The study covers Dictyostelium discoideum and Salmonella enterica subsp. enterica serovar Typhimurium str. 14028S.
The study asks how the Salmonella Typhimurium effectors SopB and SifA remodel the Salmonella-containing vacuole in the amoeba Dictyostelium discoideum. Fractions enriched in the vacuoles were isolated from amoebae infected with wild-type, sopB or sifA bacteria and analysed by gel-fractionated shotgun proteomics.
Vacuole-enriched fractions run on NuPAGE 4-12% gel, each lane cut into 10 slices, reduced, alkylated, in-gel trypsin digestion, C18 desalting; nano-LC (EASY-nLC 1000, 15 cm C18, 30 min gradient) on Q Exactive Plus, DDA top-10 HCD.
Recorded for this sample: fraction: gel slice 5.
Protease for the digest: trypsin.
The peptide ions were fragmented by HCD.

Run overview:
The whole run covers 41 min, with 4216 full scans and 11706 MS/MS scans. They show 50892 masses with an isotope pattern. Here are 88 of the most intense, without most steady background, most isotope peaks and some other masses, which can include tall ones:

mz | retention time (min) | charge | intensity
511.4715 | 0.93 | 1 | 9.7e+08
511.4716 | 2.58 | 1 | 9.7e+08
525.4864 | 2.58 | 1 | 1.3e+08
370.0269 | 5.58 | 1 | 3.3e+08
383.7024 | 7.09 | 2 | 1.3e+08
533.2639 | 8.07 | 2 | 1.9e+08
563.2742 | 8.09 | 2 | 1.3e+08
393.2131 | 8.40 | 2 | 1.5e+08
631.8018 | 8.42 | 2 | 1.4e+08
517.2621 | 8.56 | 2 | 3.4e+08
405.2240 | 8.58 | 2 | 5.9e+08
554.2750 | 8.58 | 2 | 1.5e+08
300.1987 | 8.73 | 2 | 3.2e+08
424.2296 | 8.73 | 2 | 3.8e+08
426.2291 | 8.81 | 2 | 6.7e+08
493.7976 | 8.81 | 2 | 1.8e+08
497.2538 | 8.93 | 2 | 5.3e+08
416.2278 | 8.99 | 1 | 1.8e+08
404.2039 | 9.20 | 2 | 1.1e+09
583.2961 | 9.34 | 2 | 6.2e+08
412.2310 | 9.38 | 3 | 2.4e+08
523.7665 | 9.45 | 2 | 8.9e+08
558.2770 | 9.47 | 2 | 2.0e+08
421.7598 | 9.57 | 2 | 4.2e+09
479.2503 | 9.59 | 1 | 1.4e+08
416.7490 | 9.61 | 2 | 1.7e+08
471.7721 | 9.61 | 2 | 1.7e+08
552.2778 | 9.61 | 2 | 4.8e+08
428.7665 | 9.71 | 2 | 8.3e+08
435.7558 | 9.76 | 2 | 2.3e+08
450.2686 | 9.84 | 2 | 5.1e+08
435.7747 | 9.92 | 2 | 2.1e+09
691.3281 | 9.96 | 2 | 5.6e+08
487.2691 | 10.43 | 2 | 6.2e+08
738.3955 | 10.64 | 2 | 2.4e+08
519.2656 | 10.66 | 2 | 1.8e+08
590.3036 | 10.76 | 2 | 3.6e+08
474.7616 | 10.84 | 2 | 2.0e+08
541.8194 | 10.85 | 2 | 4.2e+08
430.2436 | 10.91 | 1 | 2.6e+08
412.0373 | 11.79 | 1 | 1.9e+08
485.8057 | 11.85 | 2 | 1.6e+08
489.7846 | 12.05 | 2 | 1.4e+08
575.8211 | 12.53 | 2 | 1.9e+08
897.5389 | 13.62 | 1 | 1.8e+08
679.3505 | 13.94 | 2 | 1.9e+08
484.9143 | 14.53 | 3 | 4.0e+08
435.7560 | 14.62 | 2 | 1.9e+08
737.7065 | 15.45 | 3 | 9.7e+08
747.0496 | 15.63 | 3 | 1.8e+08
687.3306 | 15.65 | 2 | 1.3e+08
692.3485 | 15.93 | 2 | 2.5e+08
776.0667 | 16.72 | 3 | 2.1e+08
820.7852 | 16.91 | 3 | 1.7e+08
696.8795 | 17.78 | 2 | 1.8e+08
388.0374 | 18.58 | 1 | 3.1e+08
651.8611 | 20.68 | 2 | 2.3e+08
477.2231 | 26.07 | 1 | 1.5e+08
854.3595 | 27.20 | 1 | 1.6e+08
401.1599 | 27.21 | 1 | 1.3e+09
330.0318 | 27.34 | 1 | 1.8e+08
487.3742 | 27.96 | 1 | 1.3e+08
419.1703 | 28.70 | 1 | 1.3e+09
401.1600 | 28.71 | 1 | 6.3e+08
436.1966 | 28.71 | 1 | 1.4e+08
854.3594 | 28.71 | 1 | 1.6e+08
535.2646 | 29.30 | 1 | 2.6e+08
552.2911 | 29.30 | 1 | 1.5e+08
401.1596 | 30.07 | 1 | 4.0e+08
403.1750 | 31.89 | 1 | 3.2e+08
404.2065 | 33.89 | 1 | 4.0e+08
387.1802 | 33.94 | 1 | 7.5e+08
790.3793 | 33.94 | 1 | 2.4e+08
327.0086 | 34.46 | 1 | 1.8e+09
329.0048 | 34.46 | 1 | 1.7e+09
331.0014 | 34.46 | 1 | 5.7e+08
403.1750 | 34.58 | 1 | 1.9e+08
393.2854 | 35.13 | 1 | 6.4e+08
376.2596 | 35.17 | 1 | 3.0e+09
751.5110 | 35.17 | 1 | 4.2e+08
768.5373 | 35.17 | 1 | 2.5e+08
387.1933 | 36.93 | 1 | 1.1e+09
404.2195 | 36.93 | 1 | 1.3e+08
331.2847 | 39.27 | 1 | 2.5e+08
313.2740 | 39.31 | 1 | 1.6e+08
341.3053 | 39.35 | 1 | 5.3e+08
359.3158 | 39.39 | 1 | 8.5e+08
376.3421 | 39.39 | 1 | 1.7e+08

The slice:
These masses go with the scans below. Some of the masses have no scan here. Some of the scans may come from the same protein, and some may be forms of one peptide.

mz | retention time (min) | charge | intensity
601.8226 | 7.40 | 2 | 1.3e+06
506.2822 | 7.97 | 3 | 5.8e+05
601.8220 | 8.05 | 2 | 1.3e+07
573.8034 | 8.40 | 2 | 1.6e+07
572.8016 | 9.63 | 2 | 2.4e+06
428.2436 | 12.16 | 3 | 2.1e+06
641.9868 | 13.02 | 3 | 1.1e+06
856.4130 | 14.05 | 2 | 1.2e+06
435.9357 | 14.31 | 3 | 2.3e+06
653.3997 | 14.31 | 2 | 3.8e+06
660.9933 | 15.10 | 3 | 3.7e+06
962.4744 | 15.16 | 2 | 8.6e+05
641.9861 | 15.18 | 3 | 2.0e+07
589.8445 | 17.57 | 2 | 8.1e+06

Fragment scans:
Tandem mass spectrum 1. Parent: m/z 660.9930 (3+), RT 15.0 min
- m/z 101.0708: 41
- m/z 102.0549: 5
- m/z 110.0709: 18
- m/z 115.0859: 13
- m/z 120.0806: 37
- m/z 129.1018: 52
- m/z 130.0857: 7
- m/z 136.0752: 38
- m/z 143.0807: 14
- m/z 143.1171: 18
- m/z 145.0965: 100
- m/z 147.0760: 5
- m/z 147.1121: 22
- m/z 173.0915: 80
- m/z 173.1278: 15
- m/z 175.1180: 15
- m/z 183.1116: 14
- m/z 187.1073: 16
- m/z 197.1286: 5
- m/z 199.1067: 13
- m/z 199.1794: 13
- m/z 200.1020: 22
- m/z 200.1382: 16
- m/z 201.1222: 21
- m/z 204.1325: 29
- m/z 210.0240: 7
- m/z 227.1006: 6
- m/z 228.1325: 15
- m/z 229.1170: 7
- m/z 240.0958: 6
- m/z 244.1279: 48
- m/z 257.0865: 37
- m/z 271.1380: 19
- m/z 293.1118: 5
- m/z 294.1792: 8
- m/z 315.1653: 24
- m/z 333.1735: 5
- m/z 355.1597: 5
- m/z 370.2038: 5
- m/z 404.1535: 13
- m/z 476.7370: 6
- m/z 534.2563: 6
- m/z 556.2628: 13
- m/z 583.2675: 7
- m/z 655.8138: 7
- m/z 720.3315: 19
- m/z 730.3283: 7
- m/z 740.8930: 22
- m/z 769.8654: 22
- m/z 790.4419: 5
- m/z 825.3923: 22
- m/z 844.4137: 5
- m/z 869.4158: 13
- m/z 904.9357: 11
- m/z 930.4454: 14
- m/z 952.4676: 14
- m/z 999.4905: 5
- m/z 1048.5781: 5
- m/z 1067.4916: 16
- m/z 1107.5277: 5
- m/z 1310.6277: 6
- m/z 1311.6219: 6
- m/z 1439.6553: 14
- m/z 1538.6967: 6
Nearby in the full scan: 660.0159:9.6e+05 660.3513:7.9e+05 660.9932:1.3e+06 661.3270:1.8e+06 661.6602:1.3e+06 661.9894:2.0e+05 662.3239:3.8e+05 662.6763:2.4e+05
Interpretation: TAAAQVEGSVHSLFSYE[Carbamidomethyl]K, probability 0.75
Peak assignments: 145.10 (a2) | 173.09 (b2) | 129.10 (y1-H2O) | 244.13 (b3) | 101.07 (imm. Q) | 136.08 (imm. Y) | 120.08 (imm. F) | 315.17 (b4) | 200.10 (int. AQ) | 825.39 (y14-NH3(2+)) | 769.87 (y13(2+)) | 147.11 (y1) | 201.12 (int. SL) | 720.33 (y12(2+)) | 271.14 (int. AAQ) | 110.07 (imm. H) | 1067.49 (y8) | 200.14 (int. QV-CO) | 187.11 (int. SV) | 228.13 (int. QV) | 173.13 (int. SL-CO) | 143.08 (int. AA) | 930.45 (y7) | 1439.66 (y12) | 183.11 (int. SL-H2O) | 869.42 (y15(2+)) | 115.09 (int. AA-CO) | 904.94 (y16(2+)) | 583.27 (y4) | 130.09 (y1-NH3) | 730.33 (y5) | 655.81 (y11(2+)) | 229.12 (int. VE) | 1311.62 (y11 isotope) | 1310.63 (y11) | 534.26 (y8(2+)) | 333.17 (y2) | 102.05 (imm. E) | 370.20 (int. AAQV)

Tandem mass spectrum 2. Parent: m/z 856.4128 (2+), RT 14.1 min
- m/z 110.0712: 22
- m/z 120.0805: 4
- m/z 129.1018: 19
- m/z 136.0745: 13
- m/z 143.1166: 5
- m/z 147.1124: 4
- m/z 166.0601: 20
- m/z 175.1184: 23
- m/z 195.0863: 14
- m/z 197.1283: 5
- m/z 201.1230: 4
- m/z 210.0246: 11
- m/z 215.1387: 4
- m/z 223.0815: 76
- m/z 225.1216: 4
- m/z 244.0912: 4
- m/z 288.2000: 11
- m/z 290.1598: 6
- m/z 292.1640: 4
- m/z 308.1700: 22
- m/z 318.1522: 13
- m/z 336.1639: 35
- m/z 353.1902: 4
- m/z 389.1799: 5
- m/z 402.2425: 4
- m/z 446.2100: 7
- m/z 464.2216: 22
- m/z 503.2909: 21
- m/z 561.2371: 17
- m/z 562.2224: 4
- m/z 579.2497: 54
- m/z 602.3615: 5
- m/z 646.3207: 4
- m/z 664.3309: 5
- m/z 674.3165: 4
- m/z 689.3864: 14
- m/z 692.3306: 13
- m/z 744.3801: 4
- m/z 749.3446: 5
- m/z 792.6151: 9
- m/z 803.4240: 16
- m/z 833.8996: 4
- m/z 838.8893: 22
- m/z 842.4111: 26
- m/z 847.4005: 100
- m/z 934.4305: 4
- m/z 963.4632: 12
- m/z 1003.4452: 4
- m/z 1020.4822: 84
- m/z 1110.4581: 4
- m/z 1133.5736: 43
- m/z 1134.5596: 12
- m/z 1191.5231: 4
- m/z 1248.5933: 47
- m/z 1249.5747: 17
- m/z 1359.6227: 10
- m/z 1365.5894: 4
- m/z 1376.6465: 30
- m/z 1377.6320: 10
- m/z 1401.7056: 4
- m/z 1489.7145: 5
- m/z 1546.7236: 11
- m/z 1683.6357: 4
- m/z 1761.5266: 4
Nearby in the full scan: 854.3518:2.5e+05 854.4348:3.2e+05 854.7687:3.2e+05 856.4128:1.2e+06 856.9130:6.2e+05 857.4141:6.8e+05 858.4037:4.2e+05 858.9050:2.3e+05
Interpretation: [Formyl]-HGLQDLGC[Carbamidomethyl]NSVTNLR, probability 0.90
Peak assignments: 847.40 (precursor-H2O(2+)) | 1020.48 (y9) | 223.08 (b2) | 579.25 (b5) | 1248.59 (y11) | 1133.57 (y10) | 336.16 (b3) | 1376.65 (y12) | 175.12 (y1) | 110.07 (imm. H) | 464.22 (b4) | 308.17 (a3) | 503.29 (y4) | 166.06 (b1) | 561.24 (b5-H2O) | 803.42 (y7) | 195.09 (a2) | 689.39 (y6) | 318.15 (b3-H2O) | 692.33 (b6) | 963.46 (y8) | 288.20 (y2) | 1359.62 (y12-NH3) | 446.21 (b4-H2O) | 749.34 (b7) | 1489.71 (y13) | 602.36 (y5) | 562.22 (b5-NH3) | 674.32 (b6-H2O) | 402.24 (y3) | 1110.46 (b10) | 244.09 (int. QD) | 1003.45 (y9-NH3) | 201.12 (int. VT) | 1191.52 (b11-H2O)

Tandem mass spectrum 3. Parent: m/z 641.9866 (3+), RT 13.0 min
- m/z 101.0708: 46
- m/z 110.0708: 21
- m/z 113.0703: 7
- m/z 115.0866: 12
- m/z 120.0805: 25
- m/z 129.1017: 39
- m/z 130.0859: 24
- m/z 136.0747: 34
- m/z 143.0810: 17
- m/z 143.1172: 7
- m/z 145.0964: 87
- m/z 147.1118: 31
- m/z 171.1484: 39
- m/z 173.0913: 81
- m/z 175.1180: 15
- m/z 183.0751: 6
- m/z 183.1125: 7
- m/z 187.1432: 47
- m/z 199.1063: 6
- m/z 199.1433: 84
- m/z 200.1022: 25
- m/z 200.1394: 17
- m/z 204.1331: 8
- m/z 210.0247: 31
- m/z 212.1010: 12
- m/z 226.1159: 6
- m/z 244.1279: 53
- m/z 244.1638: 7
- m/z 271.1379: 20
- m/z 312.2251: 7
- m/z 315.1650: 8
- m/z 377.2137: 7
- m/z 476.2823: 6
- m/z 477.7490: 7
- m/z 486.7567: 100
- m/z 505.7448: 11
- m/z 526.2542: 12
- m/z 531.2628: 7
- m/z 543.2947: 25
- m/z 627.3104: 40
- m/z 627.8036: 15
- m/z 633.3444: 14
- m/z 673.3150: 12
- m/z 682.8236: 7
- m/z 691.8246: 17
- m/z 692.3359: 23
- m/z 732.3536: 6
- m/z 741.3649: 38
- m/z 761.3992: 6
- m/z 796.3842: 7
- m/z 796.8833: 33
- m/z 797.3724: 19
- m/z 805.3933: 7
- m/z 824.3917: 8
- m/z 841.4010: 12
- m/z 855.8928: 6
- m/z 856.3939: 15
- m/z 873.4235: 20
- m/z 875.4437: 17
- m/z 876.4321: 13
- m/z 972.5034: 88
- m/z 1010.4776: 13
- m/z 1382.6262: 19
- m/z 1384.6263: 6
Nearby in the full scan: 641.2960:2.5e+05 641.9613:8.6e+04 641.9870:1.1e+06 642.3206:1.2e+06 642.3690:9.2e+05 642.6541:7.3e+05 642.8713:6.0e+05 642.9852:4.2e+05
Interpretation: TAAAQVEGSVHSLFSYEK, probability 0.99
Peak assignments: 145.10 (a2) | 173.09 (b2) | 244.13 (b3) | 101.07 (imm. Q) | 627.31 (y11(2+)) | 129.10 (y1-H2O) | 741.36 (y13(2+)) | 136.07 (imm. Y) | 796.88 (y14-NH3(2+)) | 147.11 (y1) | 200.10 (int. AQ) | 120.08 (imm. F) | 130.09 (y1-NH3) | 110.07 (imm. H) | 271.14 (int. AAQ) | 873.42 (y7) | 797.37 (b9-H2O) | 691.82 (y12(2+)) | 143.08 (int. AA) | 856.39 (y7-NH3) | 1010.48 (y8) | 876.43 (y16(2+)) | 673.32 (y5) | 526.25 (y4) | 115.09 (int. AA-CO) | 505.74 (y8(2+)) | 315.17 (b4) | 805.39 (y14(2+)) | 682.82 (y12-H2O(2+)) | 796.38 (y14-H2O(2+)) | 226.12 (b3-H2O) | 732.35 (y13-H2O(2+))
Likely co-fragmented peptide: VVLPNGDIVTTR (2+, m/z 642.37): 175.12 (y1) | 199.14 (b2) | 312.23 (b3) | 377.21 (y3) | 476.28 (y4) | 972.50 (y9)

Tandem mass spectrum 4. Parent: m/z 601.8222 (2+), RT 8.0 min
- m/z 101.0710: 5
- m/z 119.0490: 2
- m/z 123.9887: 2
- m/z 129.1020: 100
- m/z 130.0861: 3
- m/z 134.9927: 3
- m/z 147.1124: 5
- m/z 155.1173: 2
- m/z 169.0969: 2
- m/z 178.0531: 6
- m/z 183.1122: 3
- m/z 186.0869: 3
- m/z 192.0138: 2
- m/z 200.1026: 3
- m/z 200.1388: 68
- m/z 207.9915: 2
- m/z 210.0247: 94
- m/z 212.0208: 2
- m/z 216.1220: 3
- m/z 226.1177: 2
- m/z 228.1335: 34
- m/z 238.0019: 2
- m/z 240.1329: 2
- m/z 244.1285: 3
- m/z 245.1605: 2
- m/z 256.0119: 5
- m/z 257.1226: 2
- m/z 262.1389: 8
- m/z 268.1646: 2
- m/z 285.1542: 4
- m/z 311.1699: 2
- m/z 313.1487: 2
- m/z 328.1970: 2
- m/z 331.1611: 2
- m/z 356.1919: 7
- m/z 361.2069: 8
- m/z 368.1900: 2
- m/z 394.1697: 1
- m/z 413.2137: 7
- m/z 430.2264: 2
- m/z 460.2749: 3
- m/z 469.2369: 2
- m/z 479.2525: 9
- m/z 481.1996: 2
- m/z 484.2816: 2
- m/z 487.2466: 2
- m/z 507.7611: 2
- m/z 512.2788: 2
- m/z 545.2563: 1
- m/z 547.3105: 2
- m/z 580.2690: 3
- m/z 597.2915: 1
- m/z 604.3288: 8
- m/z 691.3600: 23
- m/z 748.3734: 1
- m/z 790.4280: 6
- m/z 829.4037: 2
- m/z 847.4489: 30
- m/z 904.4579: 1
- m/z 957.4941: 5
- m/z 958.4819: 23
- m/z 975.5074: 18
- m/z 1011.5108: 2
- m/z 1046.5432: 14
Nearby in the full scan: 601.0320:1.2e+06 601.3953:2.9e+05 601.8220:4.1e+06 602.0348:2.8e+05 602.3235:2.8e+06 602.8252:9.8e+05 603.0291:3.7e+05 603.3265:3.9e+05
Interpretation: [Carbamidomethyl]-VAQGVSGSVVDK, probability 0.85
Peak assignments: 129.10 (a1) | 200.14 (a2) | 228.13 (b2) | 847.45 (y9) | 691.36 (y7) | 958.48 (y10-NH3) | 975.51 (y10) | 1046.54 (y11) | 479.25 (y10-H2O(2+)) | 262.14 (y2) | 361.21 (y3) | 604.33 (y6) | 356.19 (b3) | 413.21 (b4) | 790.43 (y8) | 101.07 (imm. Q) | 147.11 (y1) | 957.49 (y10-H2O) | 285.15 (int. QGV) | 460.27 (y4) | 244.13 (y2-H2O) | 130.09 (y1-NH3) | 200.10 (int. AQ) | 186.09 (int. QG) | 547.31 (y5) | 331.16 (int. VSGS) | 328.20 (a3) | 512.28 (b5) | 257.12 (int. AQG)

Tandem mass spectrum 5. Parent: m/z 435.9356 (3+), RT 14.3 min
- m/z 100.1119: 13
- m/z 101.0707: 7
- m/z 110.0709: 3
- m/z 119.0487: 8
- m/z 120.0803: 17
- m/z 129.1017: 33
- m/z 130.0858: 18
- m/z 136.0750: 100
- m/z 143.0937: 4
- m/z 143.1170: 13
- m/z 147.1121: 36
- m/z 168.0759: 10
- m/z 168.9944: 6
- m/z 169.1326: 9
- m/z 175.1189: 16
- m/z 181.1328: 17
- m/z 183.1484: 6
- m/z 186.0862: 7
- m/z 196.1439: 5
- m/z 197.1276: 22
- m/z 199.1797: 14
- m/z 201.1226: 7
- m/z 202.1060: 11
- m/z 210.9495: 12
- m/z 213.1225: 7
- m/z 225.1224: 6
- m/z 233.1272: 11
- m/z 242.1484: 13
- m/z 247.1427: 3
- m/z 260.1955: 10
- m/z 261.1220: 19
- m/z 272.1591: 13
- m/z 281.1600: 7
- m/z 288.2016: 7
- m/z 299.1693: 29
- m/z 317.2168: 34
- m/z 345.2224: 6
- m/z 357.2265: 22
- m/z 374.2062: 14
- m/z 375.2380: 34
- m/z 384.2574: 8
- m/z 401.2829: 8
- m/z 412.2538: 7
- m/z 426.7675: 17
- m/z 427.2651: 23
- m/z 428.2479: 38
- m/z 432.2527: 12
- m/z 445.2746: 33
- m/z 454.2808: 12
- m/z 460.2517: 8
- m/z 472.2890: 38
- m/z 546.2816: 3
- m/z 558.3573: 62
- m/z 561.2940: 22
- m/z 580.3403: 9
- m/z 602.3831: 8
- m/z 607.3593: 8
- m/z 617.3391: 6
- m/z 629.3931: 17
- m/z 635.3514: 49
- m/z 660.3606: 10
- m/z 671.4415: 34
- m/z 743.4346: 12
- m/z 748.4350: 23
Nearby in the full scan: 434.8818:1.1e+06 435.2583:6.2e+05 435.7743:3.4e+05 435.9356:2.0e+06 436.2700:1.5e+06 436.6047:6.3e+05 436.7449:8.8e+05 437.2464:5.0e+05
Interpretation: KFVPYLIQGIK, probability 0.99
Peak assignments: 136.08 (imm. Y) | 558.36 (y5) | 635.35 (b5) | 428.25 (y4-NH3) | 472.29 (b4) | 147.11 (y1) | 317.22 (y3) | 671.44 (y6) | 375.24 (b3) | 129.10 (y1-H2O) | 445.27 (y4) | 299.17 (int. IQG) | 427.27 (y4-H2O) | 748.44 (b6) | 197.13 (int. VP) | 357.23 (b3-H2O) | 261.12 (int. PY) | 130.09 (y1-NH3) | 120.08 (imm. F) | 374.21 (int. PYL) | 242.15 (int. IQ) | 454.28 (b4-H2O) | 233.13 (int. PY-CO) | 260.20 (y2) | 169.13 (int. VP-CO) | 580.34 (b10(2+)) | 607.36 (a5) | 101.07 (imm. Q) | 186.09 (int. QG) | 412.25 (int. LIQG) | 617.34 (b5-H2O) | 247.14 (int. FV)

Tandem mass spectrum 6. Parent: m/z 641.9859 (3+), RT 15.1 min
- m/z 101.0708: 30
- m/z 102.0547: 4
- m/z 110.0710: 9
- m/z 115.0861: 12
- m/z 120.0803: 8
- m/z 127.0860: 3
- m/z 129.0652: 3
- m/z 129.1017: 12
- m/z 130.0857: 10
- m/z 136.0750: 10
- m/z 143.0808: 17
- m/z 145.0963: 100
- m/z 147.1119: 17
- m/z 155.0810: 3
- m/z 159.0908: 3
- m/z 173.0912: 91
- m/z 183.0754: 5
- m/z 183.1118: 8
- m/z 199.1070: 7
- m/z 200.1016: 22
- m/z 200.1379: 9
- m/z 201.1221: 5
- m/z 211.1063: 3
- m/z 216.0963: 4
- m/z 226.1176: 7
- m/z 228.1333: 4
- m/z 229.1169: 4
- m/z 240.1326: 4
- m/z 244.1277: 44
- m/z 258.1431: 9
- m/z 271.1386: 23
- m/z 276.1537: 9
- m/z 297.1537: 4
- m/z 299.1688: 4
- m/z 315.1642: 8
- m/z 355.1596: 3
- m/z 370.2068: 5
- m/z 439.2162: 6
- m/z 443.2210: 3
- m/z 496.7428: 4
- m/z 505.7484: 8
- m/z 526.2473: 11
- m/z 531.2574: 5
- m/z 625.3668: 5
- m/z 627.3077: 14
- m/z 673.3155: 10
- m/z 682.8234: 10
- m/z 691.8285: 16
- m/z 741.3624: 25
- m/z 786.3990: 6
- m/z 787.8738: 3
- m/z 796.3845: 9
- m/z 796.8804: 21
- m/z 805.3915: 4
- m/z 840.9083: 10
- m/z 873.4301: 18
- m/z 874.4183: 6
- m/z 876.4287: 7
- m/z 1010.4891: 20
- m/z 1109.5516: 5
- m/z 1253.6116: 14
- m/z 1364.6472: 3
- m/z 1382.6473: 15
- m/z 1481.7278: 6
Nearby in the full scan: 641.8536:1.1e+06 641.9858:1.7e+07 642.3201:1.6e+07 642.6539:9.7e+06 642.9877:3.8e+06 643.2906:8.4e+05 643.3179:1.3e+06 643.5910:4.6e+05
Same precursor as scan 3, but 2 min later. Recurring here: scan 3's y7, y8, y8(2+), y11(2+), y12(2+), y13(2+), y14(2+) and y16(2+).
Interpretation: TAAAQVEGSVHSLFSYEK, probability 0.99
Peak assignments: 145.10 (a2) | 173.09 (b2) | 244.13 (b3) | 101.07 (imm. Q) | 741.36 (y13(2+)) | 271.14 (int. AAQ) | 200.10 (int. AQ) | 796.88 (y14-NH3(2+)) | 1010.49 (y8) | 873.43 (y7) | 147.11 (y1) | 143.08 (int. AA) | 691.83 (y12(2+)) | 1382.65 (y12) | 1253.61 (y11) | 627.31 (y11(2+)) | 115.09 (int. AA-CO) | 129.10 (y1-H2O) | 526.25 (y4) | 682.82 (y12-H2O(2+)) | 136.08 (imm. Y) | 840.91 (y15(2+)) | 673.32 (y5) | 130.09 (y1-NH3) | 200.14 (int. QV-CO) | 110.07 (imm. H) | 276.15 (y2) | 258.14 (y2-H2O) | 796.38 (y14-H2O(2+)) | 505.75 (y8(2+)) | 315.16 (b4) | 183.11 (int. SL-H2O) | 120.08 (imm. F) | 226.12 (b3-H2O) | 876.43 (y16(2+)) | 1481.73 (y13) | 786.40 (y6) | 439.22 (y3) | 201.12 (int. SL) | 1109.55 (y9) | 370.21 (int. AAQV) | 805.39 (y14(2+)) | 228.13 (int. QV) | 102.05 (imm. E) | 299.17 (int. AQV) | 229.12 (int. VE) | 496.74 (y8-H2O(2+)) | 297.15 (b4-H2O) | 211.11 (y3-H2O(2+)) | 1364.65 (y12-H2O) | 155.08 (b2-H2O) | 443.22 (b5)

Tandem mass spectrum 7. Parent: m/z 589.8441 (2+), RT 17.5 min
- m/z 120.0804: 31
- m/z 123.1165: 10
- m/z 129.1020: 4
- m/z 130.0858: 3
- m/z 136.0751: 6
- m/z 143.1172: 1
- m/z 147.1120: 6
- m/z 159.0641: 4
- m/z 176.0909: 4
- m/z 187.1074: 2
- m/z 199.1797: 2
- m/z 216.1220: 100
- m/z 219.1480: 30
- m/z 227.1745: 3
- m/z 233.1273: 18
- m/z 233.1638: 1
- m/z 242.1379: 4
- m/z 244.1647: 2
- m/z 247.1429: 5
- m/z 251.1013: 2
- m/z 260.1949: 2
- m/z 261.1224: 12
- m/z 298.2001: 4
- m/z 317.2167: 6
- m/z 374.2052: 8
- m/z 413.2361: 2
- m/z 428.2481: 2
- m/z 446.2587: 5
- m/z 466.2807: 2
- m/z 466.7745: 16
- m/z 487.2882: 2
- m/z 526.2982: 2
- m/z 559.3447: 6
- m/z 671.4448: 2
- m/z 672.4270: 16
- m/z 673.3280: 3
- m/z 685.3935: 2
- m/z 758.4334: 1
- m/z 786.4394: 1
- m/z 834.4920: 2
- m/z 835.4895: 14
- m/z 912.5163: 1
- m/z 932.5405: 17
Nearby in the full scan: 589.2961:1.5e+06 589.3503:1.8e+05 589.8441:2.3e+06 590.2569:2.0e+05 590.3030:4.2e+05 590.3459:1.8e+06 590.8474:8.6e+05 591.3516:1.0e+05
Against scan 5, this peptide measures about 127.11 Da lighter. Recurring here: that scan's y1, y2 and y3.
Interpretation: FVPYLIQ[Deamidated]GIK, probability 0.99
Peak assignments: 120.08 (imm. F) | 219.15 (a2) | 233.13 (int. PY-CO) | 932.54 (y8) | 466.77 (y8(2+)) | 672.43 (y6) | 835.49 (y7) | 261.12 (int. PY) | 374.21 (int. PYL) | 559.34 (y5) | 317.22 (y3) | 136.08 (imm. Y) | 147.11 (y1) | 446.26 (y4) | 247.14 (b2) | 129.10 (y1-H2O) | 130.09 (y1-NH3) | 227.17 (int. LI) | 428.25 (y4-H2O) | 487.29 (int. PYLI) | 199.18 (int. LI-CO) | 260.19 (y2) | 413.24 (int. LIQ[Deamidated]G)

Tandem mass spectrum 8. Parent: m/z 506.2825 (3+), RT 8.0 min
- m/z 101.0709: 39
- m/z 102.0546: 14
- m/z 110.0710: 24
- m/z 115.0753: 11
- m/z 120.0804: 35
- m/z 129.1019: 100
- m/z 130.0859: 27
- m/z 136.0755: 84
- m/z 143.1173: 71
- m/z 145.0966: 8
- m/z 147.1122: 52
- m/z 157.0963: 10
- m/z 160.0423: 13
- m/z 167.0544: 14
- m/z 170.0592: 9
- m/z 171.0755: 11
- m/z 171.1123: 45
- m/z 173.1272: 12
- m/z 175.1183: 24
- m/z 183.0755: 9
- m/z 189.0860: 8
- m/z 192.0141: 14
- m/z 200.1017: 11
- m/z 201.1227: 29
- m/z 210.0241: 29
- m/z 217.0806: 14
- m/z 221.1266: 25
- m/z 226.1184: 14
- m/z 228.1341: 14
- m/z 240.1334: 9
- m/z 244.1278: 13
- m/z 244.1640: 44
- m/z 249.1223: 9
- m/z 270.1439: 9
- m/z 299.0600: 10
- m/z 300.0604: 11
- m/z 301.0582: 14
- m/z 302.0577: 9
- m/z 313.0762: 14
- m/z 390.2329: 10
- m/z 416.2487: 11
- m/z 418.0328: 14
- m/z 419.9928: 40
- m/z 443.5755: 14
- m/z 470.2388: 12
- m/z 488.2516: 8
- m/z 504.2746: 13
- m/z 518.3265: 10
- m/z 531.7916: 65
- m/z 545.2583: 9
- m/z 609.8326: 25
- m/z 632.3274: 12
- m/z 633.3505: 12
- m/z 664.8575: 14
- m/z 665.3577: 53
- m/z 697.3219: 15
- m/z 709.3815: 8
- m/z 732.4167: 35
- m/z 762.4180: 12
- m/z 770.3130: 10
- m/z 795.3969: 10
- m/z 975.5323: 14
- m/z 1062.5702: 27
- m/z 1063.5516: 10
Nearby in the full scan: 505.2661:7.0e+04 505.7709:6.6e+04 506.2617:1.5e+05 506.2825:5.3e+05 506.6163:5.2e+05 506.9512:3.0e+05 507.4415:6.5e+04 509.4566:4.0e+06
Interpretation: VAQGVSGSVVDKGSVK, probability 0.99
Peak assignments: 129.10 (y1-H2O) | 143.12 (a2) | 531.79 (y11(2+)) | 665.36 (y14-NH3(2+)) | 147.11 (y1) | 171.11 (b2) | 101.07 (imm. Q) | 732.42 (y7) | 1062.57 (y11) | 130.09 (y1-NH3) | 609.83 (y13(2+)) | 664.86 (y14-H2O(2+)) | 226.12 (int. GVS-H2O) | 975.53 (y10) | 244.13 (int. GVS) | 633.35 (y6) | 416.25 (y8(2+)) | 390.23 (y4) | 518.33 (y5) | 709.38 (y15(2+))

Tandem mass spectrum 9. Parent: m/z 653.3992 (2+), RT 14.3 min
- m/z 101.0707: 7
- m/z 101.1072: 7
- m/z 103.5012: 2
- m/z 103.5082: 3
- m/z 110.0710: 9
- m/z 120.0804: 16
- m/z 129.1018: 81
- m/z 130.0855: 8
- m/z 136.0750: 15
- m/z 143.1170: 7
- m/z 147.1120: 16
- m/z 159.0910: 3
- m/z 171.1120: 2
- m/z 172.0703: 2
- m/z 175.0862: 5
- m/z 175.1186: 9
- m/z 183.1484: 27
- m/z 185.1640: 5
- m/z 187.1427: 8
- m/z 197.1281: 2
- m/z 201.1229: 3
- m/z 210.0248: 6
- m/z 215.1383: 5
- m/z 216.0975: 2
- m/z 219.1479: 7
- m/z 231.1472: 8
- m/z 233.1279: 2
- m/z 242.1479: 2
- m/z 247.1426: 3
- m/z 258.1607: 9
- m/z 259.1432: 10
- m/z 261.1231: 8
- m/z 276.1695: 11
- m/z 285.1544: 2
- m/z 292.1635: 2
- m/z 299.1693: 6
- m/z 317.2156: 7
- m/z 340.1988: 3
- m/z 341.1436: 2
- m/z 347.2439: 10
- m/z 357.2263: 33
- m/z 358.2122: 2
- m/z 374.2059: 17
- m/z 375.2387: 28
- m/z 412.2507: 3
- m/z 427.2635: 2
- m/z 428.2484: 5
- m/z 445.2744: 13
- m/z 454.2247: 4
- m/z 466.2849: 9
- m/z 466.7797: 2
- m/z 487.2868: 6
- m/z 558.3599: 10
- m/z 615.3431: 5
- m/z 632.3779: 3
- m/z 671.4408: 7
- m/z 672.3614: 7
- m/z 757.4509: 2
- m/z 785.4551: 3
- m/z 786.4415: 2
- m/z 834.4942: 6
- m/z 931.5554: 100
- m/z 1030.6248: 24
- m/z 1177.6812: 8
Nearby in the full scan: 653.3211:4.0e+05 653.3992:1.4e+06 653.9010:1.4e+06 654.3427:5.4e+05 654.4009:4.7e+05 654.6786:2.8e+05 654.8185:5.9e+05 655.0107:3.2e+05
The same neutral mass as scan 5, at another charge and at about the same time. Recurring here: scan 5's b3, y1, y3, y4, y5 and y6.
Interpretation: KFVPYLIQGIK, probability 0.99
Peak assignments: 931.56 (y8) | 129.10 (y1-H2O) | 357.23 (b3-H2O) | 375.24 (b3) | 1030.62 (y9) | 374.21 (int. PYL) | 120.08 (imm. F) | 147.11 (y1) | 136.08 (imm. Y) | 445.27 (y4) | 276.17 (b2) | 347.24 (a3) | 259.14 (b2-NH3) | 558.36 (y5) | 466.28 (y8(2+)) | 258.16 (b2-H2O) | 261.12 (int. PY) | 1177.68 (y10) | 130.09 (y1-NH3) | 317.22 (y3) | 101.11 (a1) | 671.44 (y6) | 219.15 (int. FV-CO) | 143.12 (int. GI-CO) | 101.07 (imm. Q) | 487.29 (int. PYLI) | 834.49 (y7) | 299.17 (int. IQG) | 615.34 (int. PYLIQ) | 428.25 (y4-NH3) | 247.14 (int. FV) | 412.25 (int. LIQG) | 233.13 (int. PY-CO) | 358.21 (b3-NH3) | 197.13 (int. VP) | 171.11 (int. GI) | 242.15 (int. IQ) | 427.26 (y4-H2O)

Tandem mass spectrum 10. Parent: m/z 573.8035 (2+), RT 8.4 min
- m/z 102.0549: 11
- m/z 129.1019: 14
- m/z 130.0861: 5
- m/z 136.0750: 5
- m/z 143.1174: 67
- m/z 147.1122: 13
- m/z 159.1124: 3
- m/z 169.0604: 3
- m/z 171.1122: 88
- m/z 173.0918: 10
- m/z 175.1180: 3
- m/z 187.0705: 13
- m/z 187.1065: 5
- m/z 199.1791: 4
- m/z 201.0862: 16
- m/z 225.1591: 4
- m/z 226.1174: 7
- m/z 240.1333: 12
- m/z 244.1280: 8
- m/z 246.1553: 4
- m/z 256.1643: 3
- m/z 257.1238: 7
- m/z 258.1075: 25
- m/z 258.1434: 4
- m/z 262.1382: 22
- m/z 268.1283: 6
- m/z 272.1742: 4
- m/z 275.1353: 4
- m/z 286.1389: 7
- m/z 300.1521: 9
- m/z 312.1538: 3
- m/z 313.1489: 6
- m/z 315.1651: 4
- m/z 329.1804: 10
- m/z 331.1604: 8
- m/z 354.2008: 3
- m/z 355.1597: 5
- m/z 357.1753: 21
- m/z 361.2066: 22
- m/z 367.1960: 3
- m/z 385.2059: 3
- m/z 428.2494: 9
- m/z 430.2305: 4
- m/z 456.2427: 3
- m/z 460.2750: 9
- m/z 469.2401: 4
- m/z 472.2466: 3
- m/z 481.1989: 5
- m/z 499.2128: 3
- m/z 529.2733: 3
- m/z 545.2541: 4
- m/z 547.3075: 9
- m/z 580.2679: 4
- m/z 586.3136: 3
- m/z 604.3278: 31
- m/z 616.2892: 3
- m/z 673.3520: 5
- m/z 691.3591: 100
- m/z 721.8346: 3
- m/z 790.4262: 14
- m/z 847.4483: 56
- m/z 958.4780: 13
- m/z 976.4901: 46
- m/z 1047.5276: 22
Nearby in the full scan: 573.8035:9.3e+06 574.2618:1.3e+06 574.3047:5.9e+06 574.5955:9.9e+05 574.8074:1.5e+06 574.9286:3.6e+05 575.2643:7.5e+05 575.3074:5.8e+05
Against scan 4, the neutral mass is about 56.04 Da lighter. The peaks in common include scan 4's y2, y3, y4, y5, y6, y7, y8 and y9. Moved by the same mass: that scan's b3 to 300.15, b4 to 357.18, b5 to 456.24.
Interpretation: VAQ[Deamidated]GVSGSVVDK, probability 0.99
Peak assignments: 691.36 (y7) | 171.11 (b2) | 143.12 (a2) | 847.45 (y9) | 976.49 (y10) | 604.33 (y6) | 258.11 (int. AQ[Deamidated]G) | 361.21 (y3) | 1047.53 (y11) | 262.14 (y2) | 357.18 (b4) | 201.09 (int. AQ[Deamidated]) | 129.10 (y1-H2O) | 790.43 (y8) | 147.11 (y1) | 958.48 (y10-H2O) | 187.07 (int. Q[Deamidated]G) | 329.18 (a4) | 173.09 (int. AQ[Deamidated]-CO) | 460.28 (y4) | 547.31 (y5) | 300.15 (b3) | 428.25 (a5) | 244.13 (y2-H2O) | 331.16 (int. VSGS) | 286.14 (int. Q[Deamidated]GV) | 130.09 (y1-NH3) | 187.11 (int. VS) | 673.35 (y7-H2O) | 159.11 (int. VS-CO) | 456.24 (b5) | 586.31 (y6-H2O)

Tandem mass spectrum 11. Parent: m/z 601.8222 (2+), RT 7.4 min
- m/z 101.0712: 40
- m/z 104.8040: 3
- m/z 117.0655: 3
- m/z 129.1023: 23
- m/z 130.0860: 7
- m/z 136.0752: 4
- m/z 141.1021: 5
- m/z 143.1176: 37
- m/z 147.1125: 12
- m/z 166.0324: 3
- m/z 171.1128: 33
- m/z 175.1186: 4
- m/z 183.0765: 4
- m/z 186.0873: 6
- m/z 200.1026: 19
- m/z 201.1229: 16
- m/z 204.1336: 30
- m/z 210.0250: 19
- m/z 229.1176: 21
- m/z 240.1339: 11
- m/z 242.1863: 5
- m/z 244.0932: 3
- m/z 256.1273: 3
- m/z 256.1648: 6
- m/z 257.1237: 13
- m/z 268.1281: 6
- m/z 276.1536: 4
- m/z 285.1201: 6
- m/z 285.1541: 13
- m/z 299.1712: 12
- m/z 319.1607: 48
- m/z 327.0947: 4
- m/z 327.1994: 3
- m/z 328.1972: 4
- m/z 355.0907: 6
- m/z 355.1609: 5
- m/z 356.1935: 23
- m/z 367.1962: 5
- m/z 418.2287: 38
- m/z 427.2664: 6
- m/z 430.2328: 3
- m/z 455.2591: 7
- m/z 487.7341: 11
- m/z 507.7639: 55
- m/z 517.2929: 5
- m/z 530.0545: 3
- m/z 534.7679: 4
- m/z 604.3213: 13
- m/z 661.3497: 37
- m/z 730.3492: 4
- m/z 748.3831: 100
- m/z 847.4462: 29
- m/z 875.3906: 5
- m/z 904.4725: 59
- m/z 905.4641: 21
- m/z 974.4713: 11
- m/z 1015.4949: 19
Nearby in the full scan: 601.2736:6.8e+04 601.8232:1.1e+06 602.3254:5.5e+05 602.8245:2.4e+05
Relative to scan 10, the neutral mass is about 56.04 Da heavier. The peaks in common include that scan's b2 and y1. Shifted by that mass: that scan's b3 to 356.19 (b4 here).
Interpretation: VAQGVSGSVVD[Carbamidomethyl]K, probability 0.75
Peak assignments: 748.38 (y7) | 904.47 (y9) | 507.76 (y10-H2O(2+)) | 319.16 (y2) | 101.07 (imm. Q) | 418.23 (y3) | 661.35 (y6) | 143.12 (a2) | 171.11 (b2) | 847.45 (y8) | 129.10 (y1-H2O) | 356.19 (b4) | 200.10 (int. AQ) | 1015.49 (y10-NH3) | 285.15 (int. QGV) | 257.12 (int. AQG) | 604.32 (y5) | 299.17 (b3) | 147.11 (y1) | 455.26 (b5) | 130.09 (y1-NH3) | 186.09 (int. QG) | 427.27 (a5) | 517.29 (y4) | 328.20 (a4)

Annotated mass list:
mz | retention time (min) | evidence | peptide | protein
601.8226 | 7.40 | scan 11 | VAQGVSGSVVD[Carbamidomethyl]K (uncertain) | impdh, if the peptide is right
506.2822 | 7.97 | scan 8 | VAQGVSGSVVDKGSVK | impdh
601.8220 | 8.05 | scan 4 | [Carbamidomethyl]-VAQGVSGSVVDK | impdh
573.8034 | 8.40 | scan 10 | VAQ[Deamidated]GVSGSVVDK | impdh
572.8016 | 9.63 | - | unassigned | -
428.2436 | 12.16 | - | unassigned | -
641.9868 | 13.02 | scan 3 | TAAAQVEGSVHSLFSYEK | impdh
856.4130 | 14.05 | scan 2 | [Formyl]-HGLQDLGC[Carbamidomethyl]NSVTNLR | impdh
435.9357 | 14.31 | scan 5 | KFVPYLIQGIK | impdh
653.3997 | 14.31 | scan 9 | KFVPYLIQGIK | impdh
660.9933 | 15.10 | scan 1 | TAAAQVEGSVHSLFSYE[Carbamidomethyl]K (uncertain) | impdh, if the peptide is right
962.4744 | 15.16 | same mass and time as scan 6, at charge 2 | TAAAQVEGSVHSLFSYEK | impdh
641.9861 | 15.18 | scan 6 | TAAAQVEGSVHSLFSYEK | impdh
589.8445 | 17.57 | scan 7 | FVPYLIQ[Deamidated]GIK | impdh

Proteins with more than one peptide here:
- Scans 2, 3, 4, 5, 6, 7, 8, 9 and 10: 6 peptides of Inosine-5'-monophosphate dehydrogenase (impdh, Q54QQ0). These scans cover residues 440-481 and 495-512 of its 515 residues. Scans 1 and 11 may belong here too.